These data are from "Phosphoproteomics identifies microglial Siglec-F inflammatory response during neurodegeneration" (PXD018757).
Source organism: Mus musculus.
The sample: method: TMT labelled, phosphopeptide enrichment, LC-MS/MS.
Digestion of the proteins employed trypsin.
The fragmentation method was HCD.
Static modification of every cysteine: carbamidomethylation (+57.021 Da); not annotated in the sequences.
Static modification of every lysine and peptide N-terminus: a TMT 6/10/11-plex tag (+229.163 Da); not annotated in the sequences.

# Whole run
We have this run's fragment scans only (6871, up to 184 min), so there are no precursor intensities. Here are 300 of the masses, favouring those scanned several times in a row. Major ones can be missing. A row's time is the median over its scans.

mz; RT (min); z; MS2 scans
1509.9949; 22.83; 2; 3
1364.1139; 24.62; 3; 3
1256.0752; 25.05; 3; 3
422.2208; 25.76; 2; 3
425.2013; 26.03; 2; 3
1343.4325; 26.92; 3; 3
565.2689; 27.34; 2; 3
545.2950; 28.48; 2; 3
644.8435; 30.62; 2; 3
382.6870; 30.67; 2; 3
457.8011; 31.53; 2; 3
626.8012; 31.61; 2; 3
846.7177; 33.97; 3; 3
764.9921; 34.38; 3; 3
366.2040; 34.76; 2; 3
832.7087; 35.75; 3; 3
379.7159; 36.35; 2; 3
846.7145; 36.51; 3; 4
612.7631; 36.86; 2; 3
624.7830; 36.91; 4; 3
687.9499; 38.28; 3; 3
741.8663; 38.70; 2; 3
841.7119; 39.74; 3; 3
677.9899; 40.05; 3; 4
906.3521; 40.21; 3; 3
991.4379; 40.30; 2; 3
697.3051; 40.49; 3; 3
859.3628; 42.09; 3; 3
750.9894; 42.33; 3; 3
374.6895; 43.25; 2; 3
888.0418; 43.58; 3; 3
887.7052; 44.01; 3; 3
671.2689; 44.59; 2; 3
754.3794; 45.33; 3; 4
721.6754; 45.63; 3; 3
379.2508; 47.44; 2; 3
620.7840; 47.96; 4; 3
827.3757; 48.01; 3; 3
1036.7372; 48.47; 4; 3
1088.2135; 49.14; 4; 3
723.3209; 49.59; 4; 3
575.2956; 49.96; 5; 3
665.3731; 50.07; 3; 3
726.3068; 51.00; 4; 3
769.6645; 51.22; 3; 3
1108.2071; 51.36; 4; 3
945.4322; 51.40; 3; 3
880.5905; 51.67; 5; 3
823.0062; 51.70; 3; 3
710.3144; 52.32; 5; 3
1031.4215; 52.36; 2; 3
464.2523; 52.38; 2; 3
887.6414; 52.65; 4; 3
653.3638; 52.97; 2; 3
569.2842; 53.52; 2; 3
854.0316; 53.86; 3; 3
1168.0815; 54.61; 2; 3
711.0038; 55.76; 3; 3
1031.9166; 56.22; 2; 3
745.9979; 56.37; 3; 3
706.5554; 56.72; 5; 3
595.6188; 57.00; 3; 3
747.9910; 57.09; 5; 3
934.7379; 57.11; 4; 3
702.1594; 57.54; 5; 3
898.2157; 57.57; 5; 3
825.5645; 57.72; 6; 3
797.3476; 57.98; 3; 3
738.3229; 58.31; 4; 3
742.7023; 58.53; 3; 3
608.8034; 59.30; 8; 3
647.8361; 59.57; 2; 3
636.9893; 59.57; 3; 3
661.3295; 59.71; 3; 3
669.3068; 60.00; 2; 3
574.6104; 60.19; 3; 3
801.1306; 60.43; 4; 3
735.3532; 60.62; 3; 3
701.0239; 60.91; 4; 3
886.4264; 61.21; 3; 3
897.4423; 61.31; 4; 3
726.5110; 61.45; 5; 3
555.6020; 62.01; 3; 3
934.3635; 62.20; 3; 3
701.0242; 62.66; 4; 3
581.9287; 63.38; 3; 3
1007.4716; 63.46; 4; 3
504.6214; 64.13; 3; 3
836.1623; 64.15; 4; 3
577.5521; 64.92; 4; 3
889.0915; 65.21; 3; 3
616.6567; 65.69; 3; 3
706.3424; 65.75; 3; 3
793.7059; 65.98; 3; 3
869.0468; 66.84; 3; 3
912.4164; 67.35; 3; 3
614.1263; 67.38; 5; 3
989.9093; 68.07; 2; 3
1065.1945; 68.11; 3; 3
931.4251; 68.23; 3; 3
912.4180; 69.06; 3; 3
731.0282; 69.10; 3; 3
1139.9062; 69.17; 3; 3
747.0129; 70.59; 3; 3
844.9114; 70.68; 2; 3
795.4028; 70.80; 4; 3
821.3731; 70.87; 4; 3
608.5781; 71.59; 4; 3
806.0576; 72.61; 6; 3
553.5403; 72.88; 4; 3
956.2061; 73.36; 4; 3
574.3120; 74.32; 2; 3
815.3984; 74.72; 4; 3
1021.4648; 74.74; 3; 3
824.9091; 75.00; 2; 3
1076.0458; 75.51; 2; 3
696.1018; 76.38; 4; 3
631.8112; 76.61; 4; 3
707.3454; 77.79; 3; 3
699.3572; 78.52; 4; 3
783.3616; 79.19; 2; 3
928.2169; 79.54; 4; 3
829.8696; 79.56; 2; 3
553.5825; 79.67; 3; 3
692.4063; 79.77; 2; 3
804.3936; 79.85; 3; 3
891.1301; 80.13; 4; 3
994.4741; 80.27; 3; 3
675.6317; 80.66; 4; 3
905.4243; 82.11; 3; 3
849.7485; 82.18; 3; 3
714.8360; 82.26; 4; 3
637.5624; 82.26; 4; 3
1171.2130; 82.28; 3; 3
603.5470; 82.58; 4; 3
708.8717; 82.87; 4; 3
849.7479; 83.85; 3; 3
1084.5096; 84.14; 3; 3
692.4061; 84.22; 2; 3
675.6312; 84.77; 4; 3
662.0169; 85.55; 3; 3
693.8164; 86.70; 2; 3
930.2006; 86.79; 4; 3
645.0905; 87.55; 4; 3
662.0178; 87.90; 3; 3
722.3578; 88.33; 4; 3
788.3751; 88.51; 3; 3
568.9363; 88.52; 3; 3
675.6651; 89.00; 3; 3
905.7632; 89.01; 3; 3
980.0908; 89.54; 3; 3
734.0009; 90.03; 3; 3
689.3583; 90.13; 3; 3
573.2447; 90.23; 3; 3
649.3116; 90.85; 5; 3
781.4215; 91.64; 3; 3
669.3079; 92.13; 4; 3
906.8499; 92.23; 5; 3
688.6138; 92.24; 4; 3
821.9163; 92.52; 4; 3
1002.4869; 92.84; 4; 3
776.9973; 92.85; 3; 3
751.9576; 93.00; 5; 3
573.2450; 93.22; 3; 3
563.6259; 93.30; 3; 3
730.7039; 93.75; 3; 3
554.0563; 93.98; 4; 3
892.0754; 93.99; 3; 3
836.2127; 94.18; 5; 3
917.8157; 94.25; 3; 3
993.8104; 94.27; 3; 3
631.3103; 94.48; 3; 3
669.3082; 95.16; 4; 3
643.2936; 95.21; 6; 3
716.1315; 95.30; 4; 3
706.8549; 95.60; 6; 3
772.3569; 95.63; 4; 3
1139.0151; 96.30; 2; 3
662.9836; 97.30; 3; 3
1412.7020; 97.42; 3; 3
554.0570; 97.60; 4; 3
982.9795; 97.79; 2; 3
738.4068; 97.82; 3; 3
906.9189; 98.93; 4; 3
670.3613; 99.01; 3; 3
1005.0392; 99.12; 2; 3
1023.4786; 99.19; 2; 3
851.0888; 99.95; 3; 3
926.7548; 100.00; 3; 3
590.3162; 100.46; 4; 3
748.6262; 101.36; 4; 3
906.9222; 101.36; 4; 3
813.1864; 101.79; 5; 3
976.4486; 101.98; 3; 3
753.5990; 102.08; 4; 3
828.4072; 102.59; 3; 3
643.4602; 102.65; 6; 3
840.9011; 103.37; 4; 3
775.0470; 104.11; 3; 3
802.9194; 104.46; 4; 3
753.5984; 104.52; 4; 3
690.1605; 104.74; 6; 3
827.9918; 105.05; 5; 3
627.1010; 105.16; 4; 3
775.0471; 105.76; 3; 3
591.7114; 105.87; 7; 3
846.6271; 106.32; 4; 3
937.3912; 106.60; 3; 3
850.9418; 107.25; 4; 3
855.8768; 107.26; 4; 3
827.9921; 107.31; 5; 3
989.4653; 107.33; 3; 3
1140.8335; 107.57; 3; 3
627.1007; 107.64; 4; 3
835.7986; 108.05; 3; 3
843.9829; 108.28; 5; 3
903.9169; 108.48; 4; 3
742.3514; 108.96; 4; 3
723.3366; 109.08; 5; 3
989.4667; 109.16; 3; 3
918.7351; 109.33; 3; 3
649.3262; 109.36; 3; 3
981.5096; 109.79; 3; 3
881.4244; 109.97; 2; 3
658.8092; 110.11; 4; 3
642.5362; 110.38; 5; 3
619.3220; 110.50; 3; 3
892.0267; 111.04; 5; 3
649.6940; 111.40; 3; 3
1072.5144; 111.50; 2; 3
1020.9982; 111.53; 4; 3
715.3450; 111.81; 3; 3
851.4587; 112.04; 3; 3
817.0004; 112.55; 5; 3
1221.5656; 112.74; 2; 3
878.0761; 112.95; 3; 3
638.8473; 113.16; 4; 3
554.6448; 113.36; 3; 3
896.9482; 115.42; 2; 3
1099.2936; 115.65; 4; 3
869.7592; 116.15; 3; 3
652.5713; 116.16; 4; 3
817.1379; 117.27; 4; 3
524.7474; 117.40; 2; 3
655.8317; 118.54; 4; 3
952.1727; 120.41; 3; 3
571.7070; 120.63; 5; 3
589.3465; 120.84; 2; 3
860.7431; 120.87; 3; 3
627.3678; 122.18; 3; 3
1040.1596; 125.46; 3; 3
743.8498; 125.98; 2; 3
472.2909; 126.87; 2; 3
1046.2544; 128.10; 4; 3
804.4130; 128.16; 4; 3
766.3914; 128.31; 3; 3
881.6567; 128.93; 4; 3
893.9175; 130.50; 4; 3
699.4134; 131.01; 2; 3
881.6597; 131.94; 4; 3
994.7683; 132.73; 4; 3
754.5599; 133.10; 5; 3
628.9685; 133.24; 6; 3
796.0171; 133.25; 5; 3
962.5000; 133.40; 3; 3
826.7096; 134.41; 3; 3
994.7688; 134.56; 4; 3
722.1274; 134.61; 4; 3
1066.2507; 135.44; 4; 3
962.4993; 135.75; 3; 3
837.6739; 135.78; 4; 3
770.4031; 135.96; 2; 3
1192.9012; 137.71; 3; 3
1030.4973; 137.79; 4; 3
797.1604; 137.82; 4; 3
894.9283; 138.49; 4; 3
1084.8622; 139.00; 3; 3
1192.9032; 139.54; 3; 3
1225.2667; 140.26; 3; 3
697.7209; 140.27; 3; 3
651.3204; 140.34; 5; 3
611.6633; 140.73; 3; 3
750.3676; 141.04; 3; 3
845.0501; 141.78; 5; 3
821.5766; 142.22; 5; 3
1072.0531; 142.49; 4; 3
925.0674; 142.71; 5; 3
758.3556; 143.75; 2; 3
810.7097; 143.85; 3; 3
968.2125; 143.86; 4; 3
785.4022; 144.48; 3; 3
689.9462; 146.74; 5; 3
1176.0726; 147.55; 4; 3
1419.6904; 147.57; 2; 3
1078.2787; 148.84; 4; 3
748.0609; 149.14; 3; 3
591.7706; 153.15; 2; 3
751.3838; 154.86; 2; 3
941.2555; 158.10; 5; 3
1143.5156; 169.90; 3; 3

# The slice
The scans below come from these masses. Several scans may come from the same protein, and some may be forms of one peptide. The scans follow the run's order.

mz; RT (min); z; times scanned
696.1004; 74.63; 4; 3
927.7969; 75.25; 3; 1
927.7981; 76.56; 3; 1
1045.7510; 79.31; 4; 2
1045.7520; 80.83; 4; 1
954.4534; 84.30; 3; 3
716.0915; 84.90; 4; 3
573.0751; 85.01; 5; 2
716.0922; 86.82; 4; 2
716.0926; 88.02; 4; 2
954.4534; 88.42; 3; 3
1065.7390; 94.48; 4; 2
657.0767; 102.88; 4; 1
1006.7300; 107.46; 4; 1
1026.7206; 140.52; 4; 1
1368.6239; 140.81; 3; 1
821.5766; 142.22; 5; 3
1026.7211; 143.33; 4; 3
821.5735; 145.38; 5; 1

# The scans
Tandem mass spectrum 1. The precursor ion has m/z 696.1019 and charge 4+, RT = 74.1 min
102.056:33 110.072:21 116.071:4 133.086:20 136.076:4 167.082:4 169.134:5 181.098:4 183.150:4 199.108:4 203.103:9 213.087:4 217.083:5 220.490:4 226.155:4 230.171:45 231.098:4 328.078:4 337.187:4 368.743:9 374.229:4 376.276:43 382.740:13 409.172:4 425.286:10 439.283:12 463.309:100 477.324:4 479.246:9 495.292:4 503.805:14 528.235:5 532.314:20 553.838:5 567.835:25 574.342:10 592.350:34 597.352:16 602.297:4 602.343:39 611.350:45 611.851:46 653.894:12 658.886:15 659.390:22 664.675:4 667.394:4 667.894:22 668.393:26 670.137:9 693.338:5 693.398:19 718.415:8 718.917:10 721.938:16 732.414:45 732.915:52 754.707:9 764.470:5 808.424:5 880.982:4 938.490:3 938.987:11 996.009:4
Fragment matches:
y1: 376.276
y2: 463.309
y3: 592.350
y4: 693.398
y5: 808.424
b4: 764.470
b4++: 382.740
b5++: 439.283
b6++: 503.805
b7++: 532.314
b8++: 567.835
b9++: 611.350
b10++: 667.894
b11++: 732.414
y3-H2O: 574.342
b4-NH3++: 374.229
b6-NH3++: 495.292
b9-H2O++: 602.343
b10-H2O++: 658.886
b14-H3PO4++: 880.982
b15-H3PO4++: 938.490
b16-H3PO4++: 996.009
internal-TE-CO: 203.103
internal-TE-H2O: 213.087
internal-DT: 217.083
internal-TE: 231.098
immonium E: 102.056
immonium H: 110.072
tag ion: 230.171
b9++ 13C: 611.851
b10-H2O++ 13C: 659.390
b10++ 13C: 668.393
b11++ 13C: 732.915
Match: RQLHIEGASLELS[Phospho]DDDTESK
How sure: confident, 98%
Protein: Myosin-10 (Myh10, Q61879)

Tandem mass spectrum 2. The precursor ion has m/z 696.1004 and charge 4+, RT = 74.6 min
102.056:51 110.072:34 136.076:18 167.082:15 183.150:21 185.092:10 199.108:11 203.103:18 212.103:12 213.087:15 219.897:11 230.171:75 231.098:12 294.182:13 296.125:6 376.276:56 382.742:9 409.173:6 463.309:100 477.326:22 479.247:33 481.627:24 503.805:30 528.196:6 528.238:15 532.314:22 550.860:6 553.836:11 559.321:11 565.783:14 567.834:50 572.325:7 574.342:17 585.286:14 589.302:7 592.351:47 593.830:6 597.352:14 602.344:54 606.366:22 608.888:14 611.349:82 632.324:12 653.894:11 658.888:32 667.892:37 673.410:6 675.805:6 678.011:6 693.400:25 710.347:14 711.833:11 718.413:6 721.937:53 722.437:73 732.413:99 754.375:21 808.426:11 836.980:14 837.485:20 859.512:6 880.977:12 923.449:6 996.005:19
The same precursor as scan 1. Recurring here: that scan's b9++, b10++, b11++, y1, y2, y3, y4 and y5.
Fragment matches:
y1: 376.276
y2: 463.309
y3: 592.351
y4: 693.400
y5: 808.426
y6: 923.449
b4++: 382.742
b6++: 503.805
b7++: 532.314
b8++: 567.834
b9++: 611.349
b10++: 667.892
b11++: 732.413
y3-H2O: 574.342
b8-NH3++: 559.321
b9-H2O++: 602.344
b10-H2O++: 658.888
b14-H3PO4++: 880.977
b16-H3PO4++: 996.005
internal-TE-CO: 203.103
internal-TE-H2O: 213.087
internal-TE: 231.098
immonium E: 102.056
immonium H: 110.072
tag ion: 230.171
Match: RQLHIEGASLELS[Phospho]DDDTESK
How sure: confident, 98%
Protein: Myosin-10 (Myh10, Q61879)

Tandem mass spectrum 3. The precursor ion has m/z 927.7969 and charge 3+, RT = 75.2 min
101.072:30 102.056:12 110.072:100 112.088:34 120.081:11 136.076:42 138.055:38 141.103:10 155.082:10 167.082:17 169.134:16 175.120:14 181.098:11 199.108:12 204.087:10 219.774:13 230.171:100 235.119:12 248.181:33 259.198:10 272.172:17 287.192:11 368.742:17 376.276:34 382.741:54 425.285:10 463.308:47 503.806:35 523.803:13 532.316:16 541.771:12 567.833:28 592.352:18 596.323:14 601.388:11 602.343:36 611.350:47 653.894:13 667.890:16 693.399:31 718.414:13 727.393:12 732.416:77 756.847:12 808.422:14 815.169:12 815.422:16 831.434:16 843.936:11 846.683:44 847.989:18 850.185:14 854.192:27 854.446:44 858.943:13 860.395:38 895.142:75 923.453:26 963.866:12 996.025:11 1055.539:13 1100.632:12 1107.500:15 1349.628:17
The same neutral mass as scan 2, in a different charge state. The peaks in common include scan 2's b10++, b11++, y1, y2, y3, y4, y5 and y6.
Fragment matches:
y1: 376.276
y2: 463.308
y3: 592.352
y4: 693.399
y5: 808.422
y6: 923.453
b4++: 382.741
b6++: 503.806
b7++: 532.316
b8++: 567.833
b9++: 611.350
b10++: 667.890
b11++: 732.416
y8-H3PO4: 1107.500
y10-H3PO4: 1349.628
b7-NH3++: 523.803
b9-H2O++: 602.343
parent-H3PO4+++: 895.142
immonium Q: 101.072
immonium E: 102.056
immonium H: 110.072
immonium R-NH3: 112.088
tag ion: 230.171
Match: RQLHIEGASLELS[Phospho]DDDTESK
How sure: confident, 99%
Protein: Myosin-10 (Myh10, Q61879)

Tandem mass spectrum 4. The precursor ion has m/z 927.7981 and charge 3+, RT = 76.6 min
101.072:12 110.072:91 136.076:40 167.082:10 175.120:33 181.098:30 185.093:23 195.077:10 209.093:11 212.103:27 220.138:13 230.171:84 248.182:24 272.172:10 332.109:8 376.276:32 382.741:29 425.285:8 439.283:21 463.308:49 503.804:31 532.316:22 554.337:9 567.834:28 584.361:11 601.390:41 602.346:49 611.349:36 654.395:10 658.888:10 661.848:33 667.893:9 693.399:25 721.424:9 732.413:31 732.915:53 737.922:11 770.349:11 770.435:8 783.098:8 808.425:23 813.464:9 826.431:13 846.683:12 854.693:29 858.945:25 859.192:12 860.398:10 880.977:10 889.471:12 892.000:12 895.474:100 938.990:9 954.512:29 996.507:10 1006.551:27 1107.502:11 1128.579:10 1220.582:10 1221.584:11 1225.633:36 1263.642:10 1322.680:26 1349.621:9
The same neutral mass as scan 2, in a different charge state, but 2 min later. Shared peaks include that scan's b8++, b9++, b10++, b11++, y1, y2, y4 and y5.
Fragment matches:
y1: 376.276
y2: 463.308
y4: 693.399
y5: 808.425
b4++: 382.741
b5++: 439.283
b6++: 503.804
b7++: 532.316
b8++: 567.834
b9++: 611.349
b10++: 667.893
b11++: 732.413
y8-H3PO4: 1107.502
y9-H3PO4: 1220.582
y10-H3PO4: 1349.621
b9-H2O++: 602.346
b10-H2O++: 658.888
b14-H3PO4++: 880.977
internal-DDT: 332.109
immonium Q: 101.072
immonium H: 110.072
tag ion: 230.171
b11++ 13C: 732.915
y9-H3PO4 13C: 1221.584
Match: RQLHIEGASLELS[Phospho]DDDTESK
How sure: confident, 99%
Protein: Myosin-10 (Myh10, Q61879)

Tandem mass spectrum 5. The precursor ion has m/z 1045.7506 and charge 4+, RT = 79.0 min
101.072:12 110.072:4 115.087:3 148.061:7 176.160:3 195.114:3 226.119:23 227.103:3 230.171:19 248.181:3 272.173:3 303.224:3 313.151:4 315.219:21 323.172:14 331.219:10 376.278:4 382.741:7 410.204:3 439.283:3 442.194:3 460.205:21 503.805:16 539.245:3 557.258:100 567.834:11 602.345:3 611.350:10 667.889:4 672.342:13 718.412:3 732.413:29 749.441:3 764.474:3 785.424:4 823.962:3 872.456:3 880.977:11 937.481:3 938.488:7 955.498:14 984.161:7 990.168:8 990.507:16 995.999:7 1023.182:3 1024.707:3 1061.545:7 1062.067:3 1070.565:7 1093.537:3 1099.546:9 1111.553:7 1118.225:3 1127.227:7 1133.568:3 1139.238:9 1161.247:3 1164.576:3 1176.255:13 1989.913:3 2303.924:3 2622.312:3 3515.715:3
Compared with scan 1, the neutral mass is about 1398.59 Da heavier. Recurring here: that scan's b4, b4++, b5++, b6++, b8++, b9++, b10++ and b11++.
Fragment matches:
y1: 148.061
y4: 460.205
y5: 557.258
b4: 764.474
b4++: 382.741
b5++: 439.283
b6++: 503.805
b8++: 567.834
b9++: 611.350
b10++: 667.889
b11++: 732.413
b13++: 872.456
y4-H2O: 442.194
y5-H2O: 539.245
b9-H2O++: 602.345
b14-H3PO4++: 880.977
b15-H3PO4++: 938.488
b16-H3PO4++: 995.999
internal-PP: 195.114
internal-QP: 226.119
internal-PQS: 313.151
internal-QPP: 323.172
internal-PPQS: 410.204
immonium Q: 101.072
immonium H: 110.072
tag ion: 230.171
Match: RQLHIEGASLELS[Phospho]DDDTESKTSDVNDTQPPQSE
How sure: probable, 90%
Protein: Myosin-10 (Myh10, Q61879)

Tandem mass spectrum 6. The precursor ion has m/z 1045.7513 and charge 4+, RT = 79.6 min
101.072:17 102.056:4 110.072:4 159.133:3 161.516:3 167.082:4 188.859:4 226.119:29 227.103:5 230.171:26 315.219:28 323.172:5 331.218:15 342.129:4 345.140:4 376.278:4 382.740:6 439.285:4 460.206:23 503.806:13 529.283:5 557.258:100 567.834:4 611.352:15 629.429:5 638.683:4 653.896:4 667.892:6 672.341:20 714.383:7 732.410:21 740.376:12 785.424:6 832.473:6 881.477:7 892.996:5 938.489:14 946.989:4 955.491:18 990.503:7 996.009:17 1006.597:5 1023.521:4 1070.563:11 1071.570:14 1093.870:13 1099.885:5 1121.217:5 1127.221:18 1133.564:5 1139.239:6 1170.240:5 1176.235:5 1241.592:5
Fragment matches:
y4: 460.206
y5: 557.258
b4++: 382.740
b5++: 439.285
b6: 1006.597
b6++: 503.806
b8++: 567.834
b9++: 611.352
b10++: 667.892
b11++: 732.410
b25+++: 1093.870
y3-H2O: 345.140
b15-H3PO4++: 938.489
b16-H3PO4++: 996.009
internal-QP: 226.119
internal-QPP: 323.172
immonium Q: 101.072
immonium E: 102.056
immonium H: 110.072
tag ion: 230.171
Match: RQLHIEGASLELS[Phospho]DDDTESKTSDVNDTQPPQSE
How sure: possible, 40%
Competing matches: RQLHIEGASLELSDDDTESKTS[Phospho]DVNDTQPPQSE (unlikely, 15%); RQLHIEGASLELSDDDTES[Phospho]KTSDVNDTQPPQSE (unlikely, 10%); RQLHIEGASLELSDDDTESKT[Phospho]SDVNDTQPPQSE (unlikely, 10%); something else (unlikely, 25%)
Protein: Myosin-10 (Myh10, Q61879), if the peptide is right

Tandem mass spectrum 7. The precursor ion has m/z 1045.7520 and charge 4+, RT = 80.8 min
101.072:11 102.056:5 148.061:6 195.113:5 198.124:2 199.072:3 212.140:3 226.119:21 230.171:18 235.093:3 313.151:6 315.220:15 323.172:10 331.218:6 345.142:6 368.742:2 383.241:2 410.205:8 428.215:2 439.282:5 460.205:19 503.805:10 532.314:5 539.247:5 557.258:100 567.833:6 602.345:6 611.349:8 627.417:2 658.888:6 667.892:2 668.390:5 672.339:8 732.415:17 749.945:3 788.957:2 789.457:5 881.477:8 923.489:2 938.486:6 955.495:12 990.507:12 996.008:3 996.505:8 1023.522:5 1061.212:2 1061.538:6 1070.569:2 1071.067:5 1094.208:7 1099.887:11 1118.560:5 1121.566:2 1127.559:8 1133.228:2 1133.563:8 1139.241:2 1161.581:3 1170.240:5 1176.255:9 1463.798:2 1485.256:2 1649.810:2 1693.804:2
Same precursor as scan 5, but 2 min later. The peaks in common include scan 5's b6++, b8++, b9++, b10++, b11++, y1, y4 and y5.
Fragment matches:
y1: 148.061
y2: 235.093
y4: 460.205
y5: 557.258
b3: 627.417
b5++: 439.282
b6++: 503.805
b7++: 532.314
b8++: 567.833
b9++: 611.349
b10++: 667.892
b11++: 732.415
b12++: 788.957
y3-H2O: 345.142
y5-H2O: 539.247
b9-H2O++: 602.345
b10-H2O++: 658.888
b15-H3PO4++: 938.486
b16-H3PO4++: 996.008
internal-PP: 195.113
internal-QP-CO: 198.124
internal-QP: 226.119
internal-PQS: 313.151
internal-QPP: 323.172
internal-PPQS: 410.205
immonium Q: 101.072
immonium E: 102.056
tag ion: 230.171
Match: RQLHIEGASLELS[Phospho]DDDTESKTSDVNDTQPPQSE
How sure: likely, 75%
Competing matches: something else (unlikely, 25%)
Protein: Myosin-10 (Myh10, Q61879), if the peptide is right

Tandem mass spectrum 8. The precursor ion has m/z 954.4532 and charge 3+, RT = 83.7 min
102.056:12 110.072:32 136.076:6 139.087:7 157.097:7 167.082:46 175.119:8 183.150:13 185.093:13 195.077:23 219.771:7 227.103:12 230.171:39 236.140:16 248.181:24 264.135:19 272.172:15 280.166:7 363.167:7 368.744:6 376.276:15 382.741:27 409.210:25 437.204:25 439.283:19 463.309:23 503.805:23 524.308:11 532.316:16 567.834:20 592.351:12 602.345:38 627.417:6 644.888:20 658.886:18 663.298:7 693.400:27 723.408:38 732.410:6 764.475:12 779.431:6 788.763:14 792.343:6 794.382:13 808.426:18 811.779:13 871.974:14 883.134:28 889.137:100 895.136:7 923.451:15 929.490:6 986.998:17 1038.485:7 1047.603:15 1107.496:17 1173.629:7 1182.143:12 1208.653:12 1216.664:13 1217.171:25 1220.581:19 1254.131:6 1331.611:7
Against scan 1, this peptide measures about 79.96 Da heavier. Recurring here: that scan's b6++, b7++, b8++, y1, y2, y3, y4 and y5.
Fragment matches:
y1: 376.276
y2: 463.309
y3: 592.351
y4: 693.400
y5: 808.426
y6: 923.451
y7: 1038.485
b3: 627.417
b4: 764.475
b4++: 382.741
b5++: 439.283
b6++: 503.805
b7++: 532.316
b8++: 567.834
y8-H3PO4: 1107.496
y9-H3PO4: 1220.581
b9-H3PO4++: 602.345
b10-H3PO4++: 658.886
b11-H3PO4++: 723.408
immonium E: 102.056
immonium H: 110.072
tag ion: 230.171
Match: RQLHIEGAS[Phospho]LELS[Phospho]DDDTESK
How sure: confident, 99%
Protein: Myosin-10 (Myh10, Q61879)

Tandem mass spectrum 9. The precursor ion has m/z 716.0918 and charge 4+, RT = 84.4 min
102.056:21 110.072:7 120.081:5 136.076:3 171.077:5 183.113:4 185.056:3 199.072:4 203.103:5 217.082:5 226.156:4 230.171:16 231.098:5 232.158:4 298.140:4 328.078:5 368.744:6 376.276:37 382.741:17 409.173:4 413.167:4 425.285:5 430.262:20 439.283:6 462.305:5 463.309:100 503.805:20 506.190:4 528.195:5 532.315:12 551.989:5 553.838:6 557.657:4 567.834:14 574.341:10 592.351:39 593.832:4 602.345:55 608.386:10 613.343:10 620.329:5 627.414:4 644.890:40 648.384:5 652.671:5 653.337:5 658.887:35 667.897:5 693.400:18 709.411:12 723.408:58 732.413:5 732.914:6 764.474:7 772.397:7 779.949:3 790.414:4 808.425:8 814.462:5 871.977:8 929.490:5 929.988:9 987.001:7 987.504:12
Same neutral mass as scan 8, at another charge. Shared peaks include scan 8's b6++, b7++, b8++, y1, y2, y3, y4 and y5.
Fragment matches:
y1: 376.276
y2: 463.309
y2++: 232.158
y3: 592.351
y4: 693.400
y5: 808.425
b3: 627.414
b4: 764.474
b4++: 382.741
b5++: 439.283
b6++: 503.805
b7++: 532.315
b8++: 567.834
b11++: 772.397
y3-H2O: 574.341
y5-H2O: 790.414
b9-H3PO4++: 602.345
b10-H3PO4++: 658.887
b11-H3PO4++: 723.408
b12-H3PO4++: 779.949
internal-DT-H2O: 199.072
internal-TE-CO: 203.103
internal-DT: 217.082
internal-TE: 231.098
immonium E: 102.056
immonium H: 110.072
tag ion: 230.171
Match: RQLHIEGAS[Phospho]LELS[Phospho]DDDTESK
How sure: confident, 99%
Protein: Myosin-10 (Myh10, Q61879)

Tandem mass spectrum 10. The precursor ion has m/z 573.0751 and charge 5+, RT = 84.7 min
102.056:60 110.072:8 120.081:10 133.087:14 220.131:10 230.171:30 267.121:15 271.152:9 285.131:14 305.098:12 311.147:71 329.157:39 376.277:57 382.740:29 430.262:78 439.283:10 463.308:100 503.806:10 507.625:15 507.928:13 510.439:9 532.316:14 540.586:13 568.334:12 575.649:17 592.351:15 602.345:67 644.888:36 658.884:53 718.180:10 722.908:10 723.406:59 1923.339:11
The same neutral mass as scan 9, in a different charge state and at about the same time. Recurring here: that scan's b4++, b5++, b6++, b7++, y1, y2 and y3.
Fragment matches:
y1: 376.277
y2: 463.308
y3: 592.351
b4++: 382.740
b5++: 439.283
b6++: 503.806
b7++: 532.316
b9-H3PO4++: 602.345
b10-H3PO4++: 658.884
b11-H3PO4++: 723.406
immonium E: 102.056
immonium H: 110.072
tag ion: 230.171
Match: RQLHIEGAS[Phospho]LELS[Phospho]DDDTESK
How sure: likely, 80%
Competing matches: RQLHIEGAS[Phospho]LELSDDDT[Phospho]ESK (unlikely, 20%)
Protein: Myosin-10 (Myh10, Q61879)

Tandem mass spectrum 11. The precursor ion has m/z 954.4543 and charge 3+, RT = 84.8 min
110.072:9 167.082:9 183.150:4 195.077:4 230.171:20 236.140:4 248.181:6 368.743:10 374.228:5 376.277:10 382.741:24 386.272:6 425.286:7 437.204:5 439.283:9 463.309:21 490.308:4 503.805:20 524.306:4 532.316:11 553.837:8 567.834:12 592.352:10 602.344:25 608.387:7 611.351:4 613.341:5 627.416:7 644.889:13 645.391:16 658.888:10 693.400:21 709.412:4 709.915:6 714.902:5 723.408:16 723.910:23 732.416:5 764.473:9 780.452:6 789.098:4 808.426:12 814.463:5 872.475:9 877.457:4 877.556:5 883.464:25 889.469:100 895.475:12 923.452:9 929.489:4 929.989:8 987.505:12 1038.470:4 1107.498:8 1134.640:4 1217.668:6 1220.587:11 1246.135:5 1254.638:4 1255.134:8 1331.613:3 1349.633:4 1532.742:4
Same neutral mass as scan 9, in a different charge state and at about the same time. Recurring here: scan 9's b6++, b7++, b8++, y1, y2, y3, y4 and y5.
Fragment matches:
y1: 376.277
y2: 463.309
y3: 592.352
y4: 693.400
y5: 808.426
y6: 923.452
b1: 386.272
b3: 627.416
b4: 764.473
b4++: 382.741
b5: 877.556
b5++: 439.283
b6++: 503.805
b7++: 532.316
b8++: 567.834
y8-H3PO4: 1107.498
y9-H3PO4: 1220.587
y10-H3PO4: 1349.633
b4-NH3++: 374.228
b9-H3PO4++: 602.344
b10-H3PO4++: 658.888
b11-H3PO4++: 723.408
immonium H: 110.072
tag ion: 230.171
b11-H3PO4++ 13C: 723.910
Match: RQLHIEGAS[Phospho]LELS[Phospho]DDDTESK
How sure: confident, 99%
Protein: Myosin-10 (Myh10, Q61879)

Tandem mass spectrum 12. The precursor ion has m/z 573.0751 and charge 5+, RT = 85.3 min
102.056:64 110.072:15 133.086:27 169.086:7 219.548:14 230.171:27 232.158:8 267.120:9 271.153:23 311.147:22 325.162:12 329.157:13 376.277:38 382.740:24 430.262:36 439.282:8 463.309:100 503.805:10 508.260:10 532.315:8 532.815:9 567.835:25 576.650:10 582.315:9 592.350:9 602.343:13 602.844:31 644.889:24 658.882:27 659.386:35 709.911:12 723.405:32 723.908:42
Same neutral mass as scan 9, in a different charge state. The peaks in common include scan 9's b5++, b6++, b7++, b8++, y1, y2, y2++ and y3.
Fragment matches:
y1: 376.277
y2: 463.309
y2++: 232.158
y3: 592.350
b4++: 382.740
b5++: 439.282
b6++: 503.805
b7++: 532.315
b8++: 567.835
b9-H3PO4++: 602.343
b10-H3PO4++: 658.882
b11-H3PO4++: 723.405
immonium E: 102.056
immonium H: 110.072
tag ion: 230.171
b7++ 13C: 532.815
b10-H3PO4++ 13C: 659.386
b11-H3PO4++ 13C: 723.908
Match: RQLHIEGAS[Phospho]LELS[Phospho]DDDTESK
How sure: likely, 75%
Competing matches: RQLHIEGAS[Phospho]LELSDDDT[Phospho]ESK (unlikely, 25%)
Protein: Myosin-10 (Myh10, Q61879)

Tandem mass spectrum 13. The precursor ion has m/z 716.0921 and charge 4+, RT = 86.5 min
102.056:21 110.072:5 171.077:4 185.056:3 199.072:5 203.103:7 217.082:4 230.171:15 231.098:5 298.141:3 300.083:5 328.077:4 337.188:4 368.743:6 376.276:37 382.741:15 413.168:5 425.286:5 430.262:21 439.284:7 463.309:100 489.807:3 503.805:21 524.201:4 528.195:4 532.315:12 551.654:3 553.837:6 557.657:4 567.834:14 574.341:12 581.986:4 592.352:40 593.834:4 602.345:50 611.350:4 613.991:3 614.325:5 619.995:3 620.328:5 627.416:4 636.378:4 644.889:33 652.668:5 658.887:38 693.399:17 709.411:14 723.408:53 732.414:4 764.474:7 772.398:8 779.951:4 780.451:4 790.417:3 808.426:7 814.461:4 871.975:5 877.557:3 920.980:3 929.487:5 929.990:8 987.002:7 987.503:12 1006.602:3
Same precursor as scan 9, but 2 min later. The peaks in common include that scan's b7++, b8++, b11++, y1, y2, y3, y4 and y5.
Fragment matches:
y1: 376.276
y2: 463.309
y3: 592.352
y4: 693.399
y5: 808.426
b3: 627.416
b4: 764.474
b4++: 382.741
b5: 877.557
b5++: 439.284
b6: 1006.602
b6++: 503.805
b7++: 532.315
b8++: 567.834
b11++: 772.398
y3-H2O: 574.341
y5-H2O: 790.417
b9-H3PO4++: 602.345
b10-H3PO4++: 658.887
b11-H3PO4++: 723.408
b12-H3PO4++: 779.951
internal-DT-H2O: 199.072
internal-TE-CO: 203.103
internal-DT: 217.082
internal-TE: 231.098
immonium E: 102.056
immonium H: 110.072
tag ion: 230.171
b12-H3PO4++ 13C: 780.451
Match: RQLHIEGAS[Phospho]LELS[Phospho]DDDTESK
How sure: confident, 99%
Protein: Myosin-10 (Myh10, Q61879)

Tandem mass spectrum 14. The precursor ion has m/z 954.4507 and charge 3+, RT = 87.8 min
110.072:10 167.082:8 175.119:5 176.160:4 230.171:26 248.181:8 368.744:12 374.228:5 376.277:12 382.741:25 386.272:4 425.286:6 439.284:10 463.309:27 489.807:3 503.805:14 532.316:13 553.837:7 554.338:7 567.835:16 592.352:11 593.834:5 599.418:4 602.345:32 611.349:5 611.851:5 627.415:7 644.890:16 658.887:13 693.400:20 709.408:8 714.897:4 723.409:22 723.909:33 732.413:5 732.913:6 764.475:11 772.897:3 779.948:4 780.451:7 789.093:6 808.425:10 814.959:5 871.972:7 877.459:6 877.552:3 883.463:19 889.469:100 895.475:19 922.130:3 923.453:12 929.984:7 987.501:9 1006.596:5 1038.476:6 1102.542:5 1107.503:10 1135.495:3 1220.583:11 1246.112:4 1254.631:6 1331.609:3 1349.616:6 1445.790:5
The same precursor as scan 8, but 4 min later. The peaks in common include that scan's b8++, y1, y2, y3, y4, y5, y6 and y7.
Fragment matches:
y1: 376.277
y2: 463.309
y3: 592.352
y4: 693.400
y5: 808.425
y6: 923.453
y7: 1038.476
b1: 386.272
b3: 627.415
b4: 764.475
b4++: 382.741
b5: 877.552
b5++: 439.284
b6: 1006.596
b6++: 503.805
b7++: 532.316
b8++: 567.835
b17++: 1135.495
y8-H3PO4: 1107.503
y9-H3PO4: 1220.583
b4-NH3++: 374.228
b9-H3PO4++: 602.345
b10-H3PO4++: 658.887
b11-H3PO4++: 723.409
b12-H3PO4++: 779.948
a3: 599.418
immonium H: 110.072
tag ion: 230.171
b11-H3PO4++ 13C: 723.909
b12-H3PO4++ 13C: 780.451
Match: RQLHIEGAS[Phospho]LELS[Phospho]DDDTESK
How sure: confident, 99%
Protein: Myosin-10 (Myh10, Q61879)

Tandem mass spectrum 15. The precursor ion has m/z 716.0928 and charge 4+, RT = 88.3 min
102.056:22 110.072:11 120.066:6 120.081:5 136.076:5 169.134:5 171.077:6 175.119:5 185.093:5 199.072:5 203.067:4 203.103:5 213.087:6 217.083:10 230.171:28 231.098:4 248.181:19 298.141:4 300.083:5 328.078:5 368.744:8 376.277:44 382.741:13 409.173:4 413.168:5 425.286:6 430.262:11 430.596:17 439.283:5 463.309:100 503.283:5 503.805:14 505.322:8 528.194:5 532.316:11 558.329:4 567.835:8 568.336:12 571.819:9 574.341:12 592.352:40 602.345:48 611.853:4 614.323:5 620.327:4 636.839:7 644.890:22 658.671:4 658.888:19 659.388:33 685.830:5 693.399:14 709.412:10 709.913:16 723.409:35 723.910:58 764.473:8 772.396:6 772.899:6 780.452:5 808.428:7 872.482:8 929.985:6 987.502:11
Same neutral mass as scan 11, in a different charge state, but 3 min later. Recurring here: that scan's b6++, b7++, b8++, y1, y2, y3, y4 and y5.
Fragment matches:
y1: 376.277
y2: 463.309
y3: 592.352
y4: 693.399
y5: 808.428
b4: 764.473
b4++: 382.741
b5++: 439.283
b6++: 503.805
b7++: 532.316
b8++: 567.835
b11++: 772.396
y3-H2O: 574.341
b9-H3PO4++: 602.345
b10-H3PO4++: 658.888
b11-H3PO4++: 723.409
internal-DT-H2O: 199.072
internal-TE-CO: 203.103
internal-TE-H2O: 213.087
internal-DT: 217.083
internal-TE: 231.098
immonium E: 102.056
immonium H: 110.072
tag ion: 230.171
b11-H3PO4++ 13C: 723.910
b11++ 13C: 772.899
Match: RQLHIEGAS[Phospho]LELS[Phospho]DDDTESK
How sure: confident, 99%
Protein: Myosin-10 (Myh10, Q61879)

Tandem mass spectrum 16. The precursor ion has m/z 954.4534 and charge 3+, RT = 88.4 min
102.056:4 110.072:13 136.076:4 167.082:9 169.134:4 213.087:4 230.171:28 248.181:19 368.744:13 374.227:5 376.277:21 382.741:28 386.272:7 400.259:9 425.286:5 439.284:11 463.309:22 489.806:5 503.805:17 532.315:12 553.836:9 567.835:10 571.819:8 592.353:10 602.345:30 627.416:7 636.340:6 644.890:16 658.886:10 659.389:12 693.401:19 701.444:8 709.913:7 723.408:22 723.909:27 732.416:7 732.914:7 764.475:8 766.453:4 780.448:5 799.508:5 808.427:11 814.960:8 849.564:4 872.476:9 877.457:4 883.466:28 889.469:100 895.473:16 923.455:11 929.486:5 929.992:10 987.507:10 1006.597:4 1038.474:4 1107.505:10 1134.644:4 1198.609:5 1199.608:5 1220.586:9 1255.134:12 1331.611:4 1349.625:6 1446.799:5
Same neutral mass as scan 9, at another charge, but 4 min later. The peaks in common include that scan's b6++, b7++, b8++, y1, y2, y3, y4 and y5.
Fragment matches:
y1: 376.277
y2: 463.309
y3: 592.353
y4: 693.401
y5: 808.427
y6: 923.455
y7: 1038.474
b1: 386.272
b3: 627.416
b4: 764.475
b4++: 382.741
b5++: 439.284
b6: 1006.597
b6++: 503.805
b7++: 532.315
b8++: 567.835
y8-H3PO4: 1107.505
y9-H3PO4: 1220.586
y10-H3PO4: 1349.625
b4-NH3++: 374.227
b9-H3PO4++: 602.345
b10-H3PO4++: 658.886
b11-H3PO4++: 723.408
immonium E: 102.056
immonium H: 110.072
tag ion: 230.171
b10-H3PO4++ 13C: 659.389
b11-H3PO4++ 13C: 723.909
Match: RQLHIEGAS[Phospho]LELS[Phospho]DDDTESK
How sure: confident, 99%
Protein: Myosin-10 (Myh10, Q61879)

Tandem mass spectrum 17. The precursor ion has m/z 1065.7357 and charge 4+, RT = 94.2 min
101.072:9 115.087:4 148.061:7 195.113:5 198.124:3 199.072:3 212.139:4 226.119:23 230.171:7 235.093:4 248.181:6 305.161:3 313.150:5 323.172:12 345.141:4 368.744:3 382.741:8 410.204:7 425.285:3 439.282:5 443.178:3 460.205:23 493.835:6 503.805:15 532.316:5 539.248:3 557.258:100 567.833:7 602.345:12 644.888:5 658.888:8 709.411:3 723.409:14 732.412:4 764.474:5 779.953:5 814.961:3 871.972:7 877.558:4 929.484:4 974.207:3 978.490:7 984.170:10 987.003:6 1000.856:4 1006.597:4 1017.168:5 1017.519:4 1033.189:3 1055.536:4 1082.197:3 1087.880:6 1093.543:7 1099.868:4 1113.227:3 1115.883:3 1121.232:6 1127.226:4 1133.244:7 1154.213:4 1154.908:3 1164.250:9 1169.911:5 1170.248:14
Fragment matches:
y1: 148.061
y2: 235.093
y4: 460.205
y5: 557.258
b4: 764.474
b4++: 382.741
b5: 877.558
b5++: 439.282
b6: 1006.597
b6++: 503.805
b7++: 532.316
b8++: 567.833
y3-H2O: 345.141
y4-NH3: 443.178
y5-H2O: 539.248
b9-H3PO4++: 602.345
b10-H3PO4++: 658.888
b11-H3PO4++: 723.409
b12-H3PO4++: 779.953
internal-PP: 195.113
internal-QP-CO: 198.124
internal-QP: 226.119
internal-PQS: 313.150
internal-QPP: 323.172
internal-PPQS: 410.204
immonium Q: 101.072
tag ion: 230.171
Match: RQLHIEGAS[Phospho]LELS[Phospho]DDDTESKTSDVNDTQPPQSE
How sure: unlikely, 30%
Competing matches: RQLHIEGAS[Phospho]LELSDDDTESKTS[Phospho]DVNDTQPPQSE (unlikely, 15%); RQLHIEGAS[Phospho]LELSDDDTES[Phospho]KTSDVNDTQPPQSE (unlikely, 15%); RQLHIEGAS[Phospho]LELSDDDT[Phospho]ESKTSDVNDTQPPQSE (unlikely, 10%); something else (unlikely, 30%)
Protein: Myosin-10 (Myh10, Q61879), if the peptide is right

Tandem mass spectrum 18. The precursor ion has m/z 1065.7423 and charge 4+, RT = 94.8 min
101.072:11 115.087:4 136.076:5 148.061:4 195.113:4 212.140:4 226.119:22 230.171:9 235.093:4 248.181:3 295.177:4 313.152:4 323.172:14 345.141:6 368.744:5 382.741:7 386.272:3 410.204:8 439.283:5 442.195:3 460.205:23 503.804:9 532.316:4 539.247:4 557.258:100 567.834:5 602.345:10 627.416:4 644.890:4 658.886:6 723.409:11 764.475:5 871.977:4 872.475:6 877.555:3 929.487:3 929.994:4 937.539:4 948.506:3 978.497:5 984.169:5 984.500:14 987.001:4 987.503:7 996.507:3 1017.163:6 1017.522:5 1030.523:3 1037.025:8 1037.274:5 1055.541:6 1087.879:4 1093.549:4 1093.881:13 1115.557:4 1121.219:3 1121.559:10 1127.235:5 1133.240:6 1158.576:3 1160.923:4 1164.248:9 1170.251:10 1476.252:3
Fragment matches:
y1: 148.061
y2: 235.093
y4: 460.205
y5: 557.258
b1: 386.272
b3: 627.416
b4: 764.475
b4++: 382.741
b5: 877.555
b5++: 439.283
b6++: 503.804
b7++: 532.316
b8++: 567.834
y3-H2O: 345.141
y4-H2O: 442.195
y5-H2O: 539.247
b9-H3PO4++: 602.345
b10-H3PO4++: 658.886
b11-H3PO4++: 723.409
internal-PP: 195.113
internal-QP: 226.119
internal-PQS: 313.152
internal-QPP: 323.172
internal-PPQS: 410.204
immonium Q: 101.072
tag ion: 230.171
Match: RQLHIEGAS[Phospho]LELS[Phospho]DDDTESKTSDVNDTQPPQSE
How sure: unlikely, 25%
Competing matches: RQLHIEGAS[Phospho]LELSDDDTESKTS[Phospho]DVNDTQPPQSE (unlikely, 20%); RQLHIEGAS[Phospho]LELSDDDTES[Phospho]KTSDVNDTQPPQSE (unlikely, 20%); RQLHIEGAS[Phospho]LELSDDDT[Phospho]ESKTSDVNDTQPPQSE (unlikely, 15%); something else (unlikely, 20%)
Protein: Myosin-10 (Myh10, Q61879), if the peptide is right

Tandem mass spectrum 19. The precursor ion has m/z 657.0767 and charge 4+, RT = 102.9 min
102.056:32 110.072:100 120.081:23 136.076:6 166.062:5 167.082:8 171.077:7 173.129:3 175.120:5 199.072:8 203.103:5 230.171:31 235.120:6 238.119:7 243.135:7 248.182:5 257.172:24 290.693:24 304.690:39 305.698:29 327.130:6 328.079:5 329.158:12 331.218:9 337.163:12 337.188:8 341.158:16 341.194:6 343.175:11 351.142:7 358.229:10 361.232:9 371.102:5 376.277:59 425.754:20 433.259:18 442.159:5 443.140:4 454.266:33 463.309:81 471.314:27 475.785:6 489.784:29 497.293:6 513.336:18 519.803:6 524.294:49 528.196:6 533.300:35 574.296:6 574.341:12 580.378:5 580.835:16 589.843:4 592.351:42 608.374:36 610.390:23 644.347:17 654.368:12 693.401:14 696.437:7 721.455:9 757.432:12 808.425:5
Relative to scan 3, this peptide measures about 156.09 Da lighter. Shared peaks include scan 3's y1, y2, y3, y4 and y5. Shifted by that mass, divided by the ion's charge: that scan's b4++ to 304.690 (b3++ here), b6++ to 425.754 (b5++ here), b7++ to 454.266 (b6++ here), b8++ to 489.784 (b7++ here), b9++ to 533.300 (b8++ here).
Fragment matches:
y1: 376.277
y2: 463.309
y3: 592.351
y4: 693.401
y5: 808.425
b1: 358.229
b2: 471.314
b3: 608.374
b3++: 304.690
b4: 721.455
b4++: 361.232
b5++: 425.754
b6++: 454.266
b7++: 489.784
b8++: 533.300
b9++: 589.843
b10++: 654.368
y3-H2O: 574.341
b8-H2O++: 524.294
b9-H2O++: 580.835
a3: 580.378
internal-IE: 243.135
immonium E: 102.056
immonium H: 110.072
tag ion: 230.171
Match: QLHIEGASLELS[Phospho]DDDTESK
How sure: likely, 75%
Competing matches: QLHIEGAS[Phospho]LELSDDDTESK (unlikely, 25%)
Protein: Myosin-10 (Myh10, Q61879)

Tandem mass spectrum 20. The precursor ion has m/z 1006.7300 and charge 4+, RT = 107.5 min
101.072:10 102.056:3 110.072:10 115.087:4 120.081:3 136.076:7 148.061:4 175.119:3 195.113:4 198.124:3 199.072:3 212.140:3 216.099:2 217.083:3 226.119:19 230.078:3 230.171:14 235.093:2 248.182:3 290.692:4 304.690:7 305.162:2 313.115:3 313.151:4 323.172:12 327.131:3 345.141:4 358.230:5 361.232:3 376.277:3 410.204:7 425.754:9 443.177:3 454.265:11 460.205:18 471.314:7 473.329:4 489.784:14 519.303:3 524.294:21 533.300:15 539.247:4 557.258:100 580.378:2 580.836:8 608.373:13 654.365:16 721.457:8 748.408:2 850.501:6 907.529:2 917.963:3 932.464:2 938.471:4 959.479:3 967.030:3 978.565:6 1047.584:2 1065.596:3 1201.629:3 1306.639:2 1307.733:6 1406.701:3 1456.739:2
Fragment matches:
y1: 148.061
y2: 235.093
y4: 460.205
y5: 557.258
b1: 358.230
b2: 471.314
b3: 608.373
b3++: 304.690
b4: 721.457
b4++: 361.232
b5: 850.501
b5++: 425.754
b6: 907.529
b6++: 454.265
b7: 978.565
b7++: 489.784
b8: 1065.596
b8++: 533.300
b10++: 654.365
y2-H2O: 217.083
y3-H2O: 345.141
y4-NH3: 443.177
y5-H2O: 539.247
b8-H2O: 1047.584
b8-H2O++: 524.294
b9-H2O++: 580.836
b15-H3PO4++: 917.963
b22-H3PO4++: 1406.701
a3: 580.378
internal-PP: 195.113
internal-QP-CO: 198.124
internal-QS: 216.099
internal-QP: 226.119
internal-ND: 230.078
internal-PQS: 313.151
internal-QPP: 323.172
internal-PPQS: 410.204
immonium Q: 101.072
immonium E: 102.056
immonium H: 110.072
tag ion: 230.171
Match: QLHIEGASLELS[Phospho]DDDTESKTSDVNDTQPPQSE
How sure: possible, 50%
Competing matches: QLHIEGASLELSDDDTES[Phospho]KTSDVNDTQPPQSE (unlikely, 15%); QLHIEGASLELSDDDTESKTS[Phospho]DVNDTQPPQSE (unlikely, 10%); QLHIEGASLELSDDDTESKT[Phospho]SDVNDTQPPQSE (unlikely, 10%); something else (unlikely, 15%)
Protein: Myosin-10 (Myh10, Q61879)

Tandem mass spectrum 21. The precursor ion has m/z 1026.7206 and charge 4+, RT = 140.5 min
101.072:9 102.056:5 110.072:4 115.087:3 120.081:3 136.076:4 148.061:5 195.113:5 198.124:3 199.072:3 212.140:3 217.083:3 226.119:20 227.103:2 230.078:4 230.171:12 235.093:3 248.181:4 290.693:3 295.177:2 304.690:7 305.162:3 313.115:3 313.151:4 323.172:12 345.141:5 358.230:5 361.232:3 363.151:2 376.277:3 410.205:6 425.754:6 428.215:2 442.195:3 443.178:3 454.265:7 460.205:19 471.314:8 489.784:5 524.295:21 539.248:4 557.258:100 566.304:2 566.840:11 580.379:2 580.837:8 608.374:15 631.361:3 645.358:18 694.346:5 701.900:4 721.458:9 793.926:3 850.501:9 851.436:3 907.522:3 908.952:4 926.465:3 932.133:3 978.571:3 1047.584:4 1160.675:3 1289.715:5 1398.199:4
Fragment matches:
y1: 148.061
y2: 235.093
y3: 363.151
y4: 460.205
y5: 557.258
b1: 358.230
b2: 471.314
b3: 608.374
b3++: 304.690
b4: 721.458
b4++: 361.232
b5: 850.501
b5++: 425.754
b6: 907.522
b6++: 454.265
b7++: 489.784
b10++: 694.346
y2-H2O: 217.083
y3-H2O: 345.141
y4-H2O: 442.195
y4-NH3: 443.178
y5-H2O: 539.248
b8-H3PO4: 1047.584
b8-H3PO4++: 524.295
b9-H3PO4: 1160.675
b9-H3PO4++: 580.837
b10-H3PO4: 1289.715
b10-H3PO4++: 645.358
b11-H3PO4++: 701.900
a3: 580.379
internal-PP: 195.113
internal-QP-CO: 198.124
internal-QP: 226.119
internal-ND: 230.078
internal-PQS: 313.151
internal-QPP: 323.172
internal-PPQS: 410.205
immonium Q: 101.072
immonium E: 102.056
immonium H: 110.072
tag ion: 230.171
Match: QLHIEGAS[Phospho]LELS[Phospho]DDDTESKTSDVNDTQPPQSE
How sure: unlikely, 25%
Competing matches: QLHIEGAS[Phospho]LELSDDDTESKTS[Phospho]DVNDTQPPQSE (unlikely, 20%); QLHIEGAS[Phospho]LELSDDDTES[Phospho]KTSDVNDTQPPQSE (unlikely, 20%); QLHIEGAS[Phospho]LELSDDDT[Phospho]ESKTSDVNDTQPPQSE (unlikely, 15%); something else (unlikely, 20%)
Protein: Myosin-10 (Myh10, Q61879), if the peptide is right

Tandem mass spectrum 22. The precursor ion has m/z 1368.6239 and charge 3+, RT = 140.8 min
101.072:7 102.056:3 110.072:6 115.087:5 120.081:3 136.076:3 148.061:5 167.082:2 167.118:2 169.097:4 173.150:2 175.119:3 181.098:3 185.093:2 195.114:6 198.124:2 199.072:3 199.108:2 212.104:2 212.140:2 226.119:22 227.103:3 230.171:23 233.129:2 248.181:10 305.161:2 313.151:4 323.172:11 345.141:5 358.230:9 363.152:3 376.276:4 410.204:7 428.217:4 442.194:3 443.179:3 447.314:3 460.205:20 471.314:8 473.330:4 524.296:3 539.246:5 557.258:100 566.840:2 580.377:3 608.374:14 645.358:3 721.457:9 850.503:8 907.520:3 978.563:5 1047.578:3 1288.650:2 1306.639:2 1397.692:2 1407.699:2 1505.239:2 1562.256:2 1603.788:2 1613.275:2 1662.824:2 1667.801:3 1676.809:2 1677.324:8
Fragment matches:
y1: 148.061
y3: 363.152
y4: 460.205
y5: 557.258
b1: 358.230
b2: 471.314
b3: 608.374
b4: 721.457
b5: 850.503
b6: 907.520
b7: 978.563
y3-H2O: 345.141
y4-H2O: 442.194
y4-NH3: 443.179
y5-H2O: 539.246
b8-H3PO4: 1047.578
b8-H3PO4++: 524.296
b10-H3PO4++: 645.358
a3: 580.377
internal-PP-CO: 167.118
internal-PP: 195.114
internal-QP-CO: 198.124
internal-QP: 226.119
internal-PQS: 313.151
internal-QPP: 323.172
internal-PPQS: 410.204
immonium Q: 101.072
immonium E: 102.056
immonium H: 110.072
tag ion: 230.171
Match: QLHIEGAS[Phospho]LELSDDDTESKTS[Phospho]DVNDTQPPQSE
How sure: unlikely, 20%
Competing matches: QLHIEGAS[Phospho]LELSDDDTES[Phospho]KTSDVNDTQPPQSE (unlikely, 20%); QLHIEGAS[Phospho]LELS[Phospho]DDDTESKTSDVNDTQPPQSE (unlikely, 15%); QLHIEGAS[Phospho]LELSDDDT[Phospho]ESKTSDVNDTQPPQSE (unlikely, 15%); something else (unlikely, 30%)
Protein: Myosin-10 (Myh10, Q61879), if the peptide is right

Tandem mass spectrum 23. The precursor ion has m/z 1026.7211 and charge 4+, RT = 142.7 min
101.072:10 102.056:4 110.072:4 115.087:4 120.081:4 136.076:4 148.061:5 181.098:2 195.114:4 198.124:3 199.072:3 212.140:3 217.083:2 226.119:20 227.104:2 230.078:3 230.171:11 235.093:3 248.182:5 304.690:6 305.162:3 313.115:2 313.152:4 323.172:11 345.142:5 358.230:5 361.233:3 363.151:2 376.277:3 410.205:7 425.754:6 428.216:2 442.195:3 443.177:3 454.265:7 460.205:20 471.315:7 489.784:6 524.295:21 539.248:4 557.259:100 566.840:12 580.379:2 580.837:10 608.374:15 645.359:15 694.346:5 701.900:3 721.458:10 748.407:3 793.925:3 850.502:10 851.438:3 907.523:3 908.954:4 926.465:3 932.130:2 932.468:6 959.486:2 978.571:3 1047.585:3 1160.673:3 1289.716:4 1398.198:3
Fragment matches:
y1: 148.061
y2: 235.093
y3: 363.151
y4: 460.205
y5: 557.259
b1: 358.230
b2: 471.315
b3: 608.374
b3++: 304.690
b4: 721.458
b4++: 361.233
b5: 850.502
b5++: 425.754
b6: 907.523
b6++: 454.265
b7++: 489.784
b10++: 694.346
y2-H2O: 217.083
y3-H2O: 345.142
y4-H2O: 442.195
y4-NH3: 443.177
y5-H2O: 539.248
b8-H3PO4: 1047.585
b8-H3PO4++: 524.295
b9-H3PO4: 1160.673
b9-H3PO4++: 580.837
b10-H3PO4: 1289.716
b10-H3PO4++: 645.359
b11-H3PO4++: 701.900
a3: 580.379
internal-PP: 195.114
internal-QP-CO: 198.124
internal-QP: 226.119
internal-ND: 230.078
internal-PQS: 313.152
internal-QPP: 323.172
internal-PPQS: 410.205
immonium Q: 101.072
immonium E: 102.056
immonium H: 110.072
tag ion: 230.171
Match: QLHIEGAS[Phospho]LELS[Phospho]DDDTESKTSDVNDTQPPQSE
How sure: unlikely, 25%
Competing matches: QLHIEGAS[Phospho]LELSDDDTESKTS[Phospho]DVNDTQPPQSE (unlikely, 20%); QLHIEGAS[Phospho]LELSDDDTES[Phospho]KTSDVNDTQPPQSE (unlikely, 20%); QLHIEGAS[Phospho]LELSDDDT[Phospho]ESKTSDVNDTQPPQSE (unlikely, 15%); something else (unlikely, 20%)
Protein: Myosin-10 (Myh10, Q61879), if the peptide is right

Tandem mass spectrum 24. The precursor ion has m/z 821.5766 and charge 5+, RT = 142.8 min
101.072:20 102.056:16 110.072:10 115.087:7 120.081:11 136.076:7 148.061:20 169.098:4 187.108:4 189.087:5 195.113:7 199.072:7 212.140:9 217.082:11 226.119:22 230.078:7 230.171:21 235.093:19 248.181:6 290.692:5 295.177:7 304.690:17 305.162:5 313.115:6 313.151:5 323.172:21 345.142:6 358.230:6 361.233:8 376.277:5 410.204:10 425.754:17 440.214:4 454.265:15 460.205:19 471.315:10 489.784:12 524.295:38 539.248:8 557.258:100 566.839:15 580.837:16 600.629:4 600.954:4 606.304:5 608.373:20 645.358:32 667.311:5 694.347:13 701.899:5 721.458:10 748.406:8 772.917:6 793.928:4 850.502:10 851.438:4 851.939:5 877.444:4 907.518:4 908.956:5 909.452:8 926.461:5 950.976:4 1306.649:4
Fragment matches:
y1: 148.061
y2: 235.093
y4: 460.205
y5: 557.258
b1: 358.230
b2: 471.315
b3: 608.373
b3++: 304.690
b4: 721.458
b4++: 361.233
b5: 850.502
b5++: 425.754
b6: 907.518
b6++: 454.265
b7++: 489.784
b10++: 694.347
y2-H2O: 217.082
y3-H2O: 345.142
y5-H2O: 539.248
y6-H2O: 667.311
b8-H3PO4++: 524.295
b9-H3PO4++: 580.837
b10-H3PO4++: 645.358
b11-H3PO4++: 701.899
internal-PP: 195.113
internal-QP: 226.119
internal-ND: 230.078
internal-PQS: 313.151
internal-QPP: 323.172
internal-PPQS: 410.204
immonium Q: 101.072
immonium E: 102.056
immonium H: 110.072
tag ion: 230.171
Match: QLHIEGAS[Phospho]LELSDDDTESKTS[Phospho]DVNDTQPPQSE
How sure: unlikely, 20%
Competing matches: QLHIEGAS[Phospho]LELS[Phospho]DDDTESKTSDVNDTQPPQSE (unlikely, 20%); QLHIEGAS[Phospho]LELSDDDTES[Phospho]KTSDVNDTQPPQSE (unlikely, 20%); QLHIEGAS[Phospho]LELSDDDT[Phospho]ESKTSDVNDTQPPQSE (unlikely, 15%); something else (unlikely, 25%)
Protein: Myosin-10 (Myh10, Q61879), if the peptide is right

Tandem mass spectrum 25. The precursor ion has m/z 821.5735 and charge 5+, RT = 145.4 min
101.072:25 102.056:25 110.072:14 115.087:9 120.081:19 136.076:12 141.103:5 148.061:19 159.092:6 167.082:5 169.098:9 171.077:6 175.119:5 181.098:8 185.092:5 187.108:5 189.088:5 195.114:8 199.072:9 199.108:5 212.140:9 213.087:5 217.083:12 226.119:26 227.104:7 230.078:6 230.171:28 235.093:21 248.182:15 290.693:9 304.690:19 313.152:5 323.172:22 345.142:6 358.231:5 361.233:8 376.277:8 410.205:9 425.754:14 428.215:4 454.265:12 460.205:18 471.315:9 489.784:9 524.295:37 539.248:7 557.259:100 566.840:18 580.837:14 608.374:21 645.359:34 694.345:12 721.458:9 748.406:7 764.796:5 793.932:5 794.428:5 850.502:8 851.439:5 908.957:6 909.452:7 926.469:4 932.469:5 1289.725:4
Fragment matches:
y1: 148.061
y2: 235.093
y4: 460.205
y5: 557.259
b1: 358.231
b2: 471.315
b3: 608.374
b3++: 304.690
b4: 721.458
b4++: 361.233
b5: 850.502
b5++: 425.754
b6++: 454.265
b7++: 489.784
b10++: 694.345
y2-H2O: 217.083
y3-H2O: 345.142
y5-H2O: 539.248
b8-H3PO4++: 524.295
b9-H3PO4++: 580.837
b10-H3PO4++: 645.359
internal-TS-H2O: 171.077
internal-TS: 189.088
internal-PP: 195.114
internal-QP: 226.119
internal-ND: 230.078
internal-PQS: 313.152
internal-QPP: 323.172
internal-PPQS: 410.205
immonium Q: 101.072
immonium E: 102.056
immonium H: 110.072
tag ion: 230.171
Match: QLHIEGAS[Phospho]LELS[Phospho]DDDTESKTSDVNDTQPPQSE
How sure: unlikely, 20%
Competing matches: QLHIEGAS[Phospho]LELSDDDTESKTS[Phospho]DVNDTQPPQSE (unlikely, 15%); QLHIEGAS[Phospho]LELSDDDTES[Phospho]KTSDVNDTQPPQSE (unlikely, 15%); QLHIEGAS[Phospho]LELSDDDT[Phospho]ESKTSDVNDTQPPQSE (unlikely, 15%); something else (unlikely, 35%)
Protein: Myosin-10 (Myh10, Q61879), if the peptide is right

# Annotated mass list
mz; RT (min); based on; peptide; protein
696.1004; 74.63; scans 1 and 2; RQLHIEGASLELS[Phospho]DDDTESK; Myh10
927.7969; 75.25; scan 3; RQLHIEGASLELS[Phospho]DDDTESK; Myh10
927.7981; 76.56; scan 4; RQLHIEGASLELS[Phospho]DDDTESK; Myh10
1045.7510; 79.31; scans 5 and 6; RQLHIEGASLELS[Phospho]DDDTESKTSDVNDTQPPQSE; Myh10
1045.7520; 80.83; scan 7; RQLHIEGASLELS[Phospho]DDDTESKTSDVNDTQPPQSE (uncertain); Myh10, if the peptide is right
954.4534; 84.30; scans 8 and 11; RQLHIEGAS[Phospho]LELS[Phospho]DDDTESK; Myh10
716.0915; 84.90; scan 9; RQLHIEGAS[Phospho]LELS[Phospho]DDDTESK; Myh10
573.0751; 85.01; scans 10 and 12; RQLHIEGAS[Phospho]LELS[Phospho]DDDTESK (site uncertain); Myh10
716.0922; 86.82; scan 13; RQLHIEGAS[Phospho]LELS[Phospho]DDDTESK; Myh10
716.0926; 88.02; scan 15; RQLHIEGAS[Phospho]LELS[Phospho]DDDTESK; Myh10
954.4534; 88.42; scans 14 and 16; RQLHIEGAS[Phospho]LELS[Phospho]DDDTESK; Myh10
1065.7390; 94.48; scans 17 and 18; RQLHIEGAS[Phospho]LELS[Phospho]DDDTESKTSDVNDTQPPQSE (only a guess); Myh10, if the peptide is right
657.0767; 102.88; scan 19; QLHIEGASLELS[Phospho]DDDTESK (site uncertain); Myh10
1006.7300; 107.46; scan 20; QLHIEGASLELS[Phospho]DDDTESKTSDVNDTQPPQSE (site uncertain); Myh10
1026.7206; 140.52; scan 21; QLHIEGAS[Phospho]LELS[Phospho]DDDTESKTSDVNDTQPPQSE (only a guess); Myh10, if the peptide is right
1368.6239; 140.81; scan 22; QLHIEGAS[Phospho]LELSDDDTESKTS[Phospho]DVNDTQPPQSE (only a guess); Myh10, if the peptide is right
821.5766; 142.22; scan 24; QLHIEGAS[Phospho]LELSDDDTESKTS[Phospho]DVNDTQPPQSE (only a guess); Myh10, if the peptide is right
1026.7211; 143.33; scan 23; QLHIEGAS[Phospho]LELS[Phospho]DDDTESKTSDVNDTQPPQSE (only a guess); Myh10, if the peptide is right
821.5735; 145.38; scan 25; QLHIEGAS[Phospho]LELS[Phospho]DDDTESKTSDVNDTQPPQSE (only a guess); Myh10, if the peptide is right

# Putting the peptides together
- Scans 1, 2, 3, 4, 5, 8, 9, 10, 11, 12, 13, 14, 15, 16, 19 and 20: 4 peptides of Myosin-10 (Myh10, Q61879). These scans cover residues 1944-1976 of its 1976 residues. Scans 6, 7, 17, 18, 21, 22, 23, 24 and 25 may belong here too.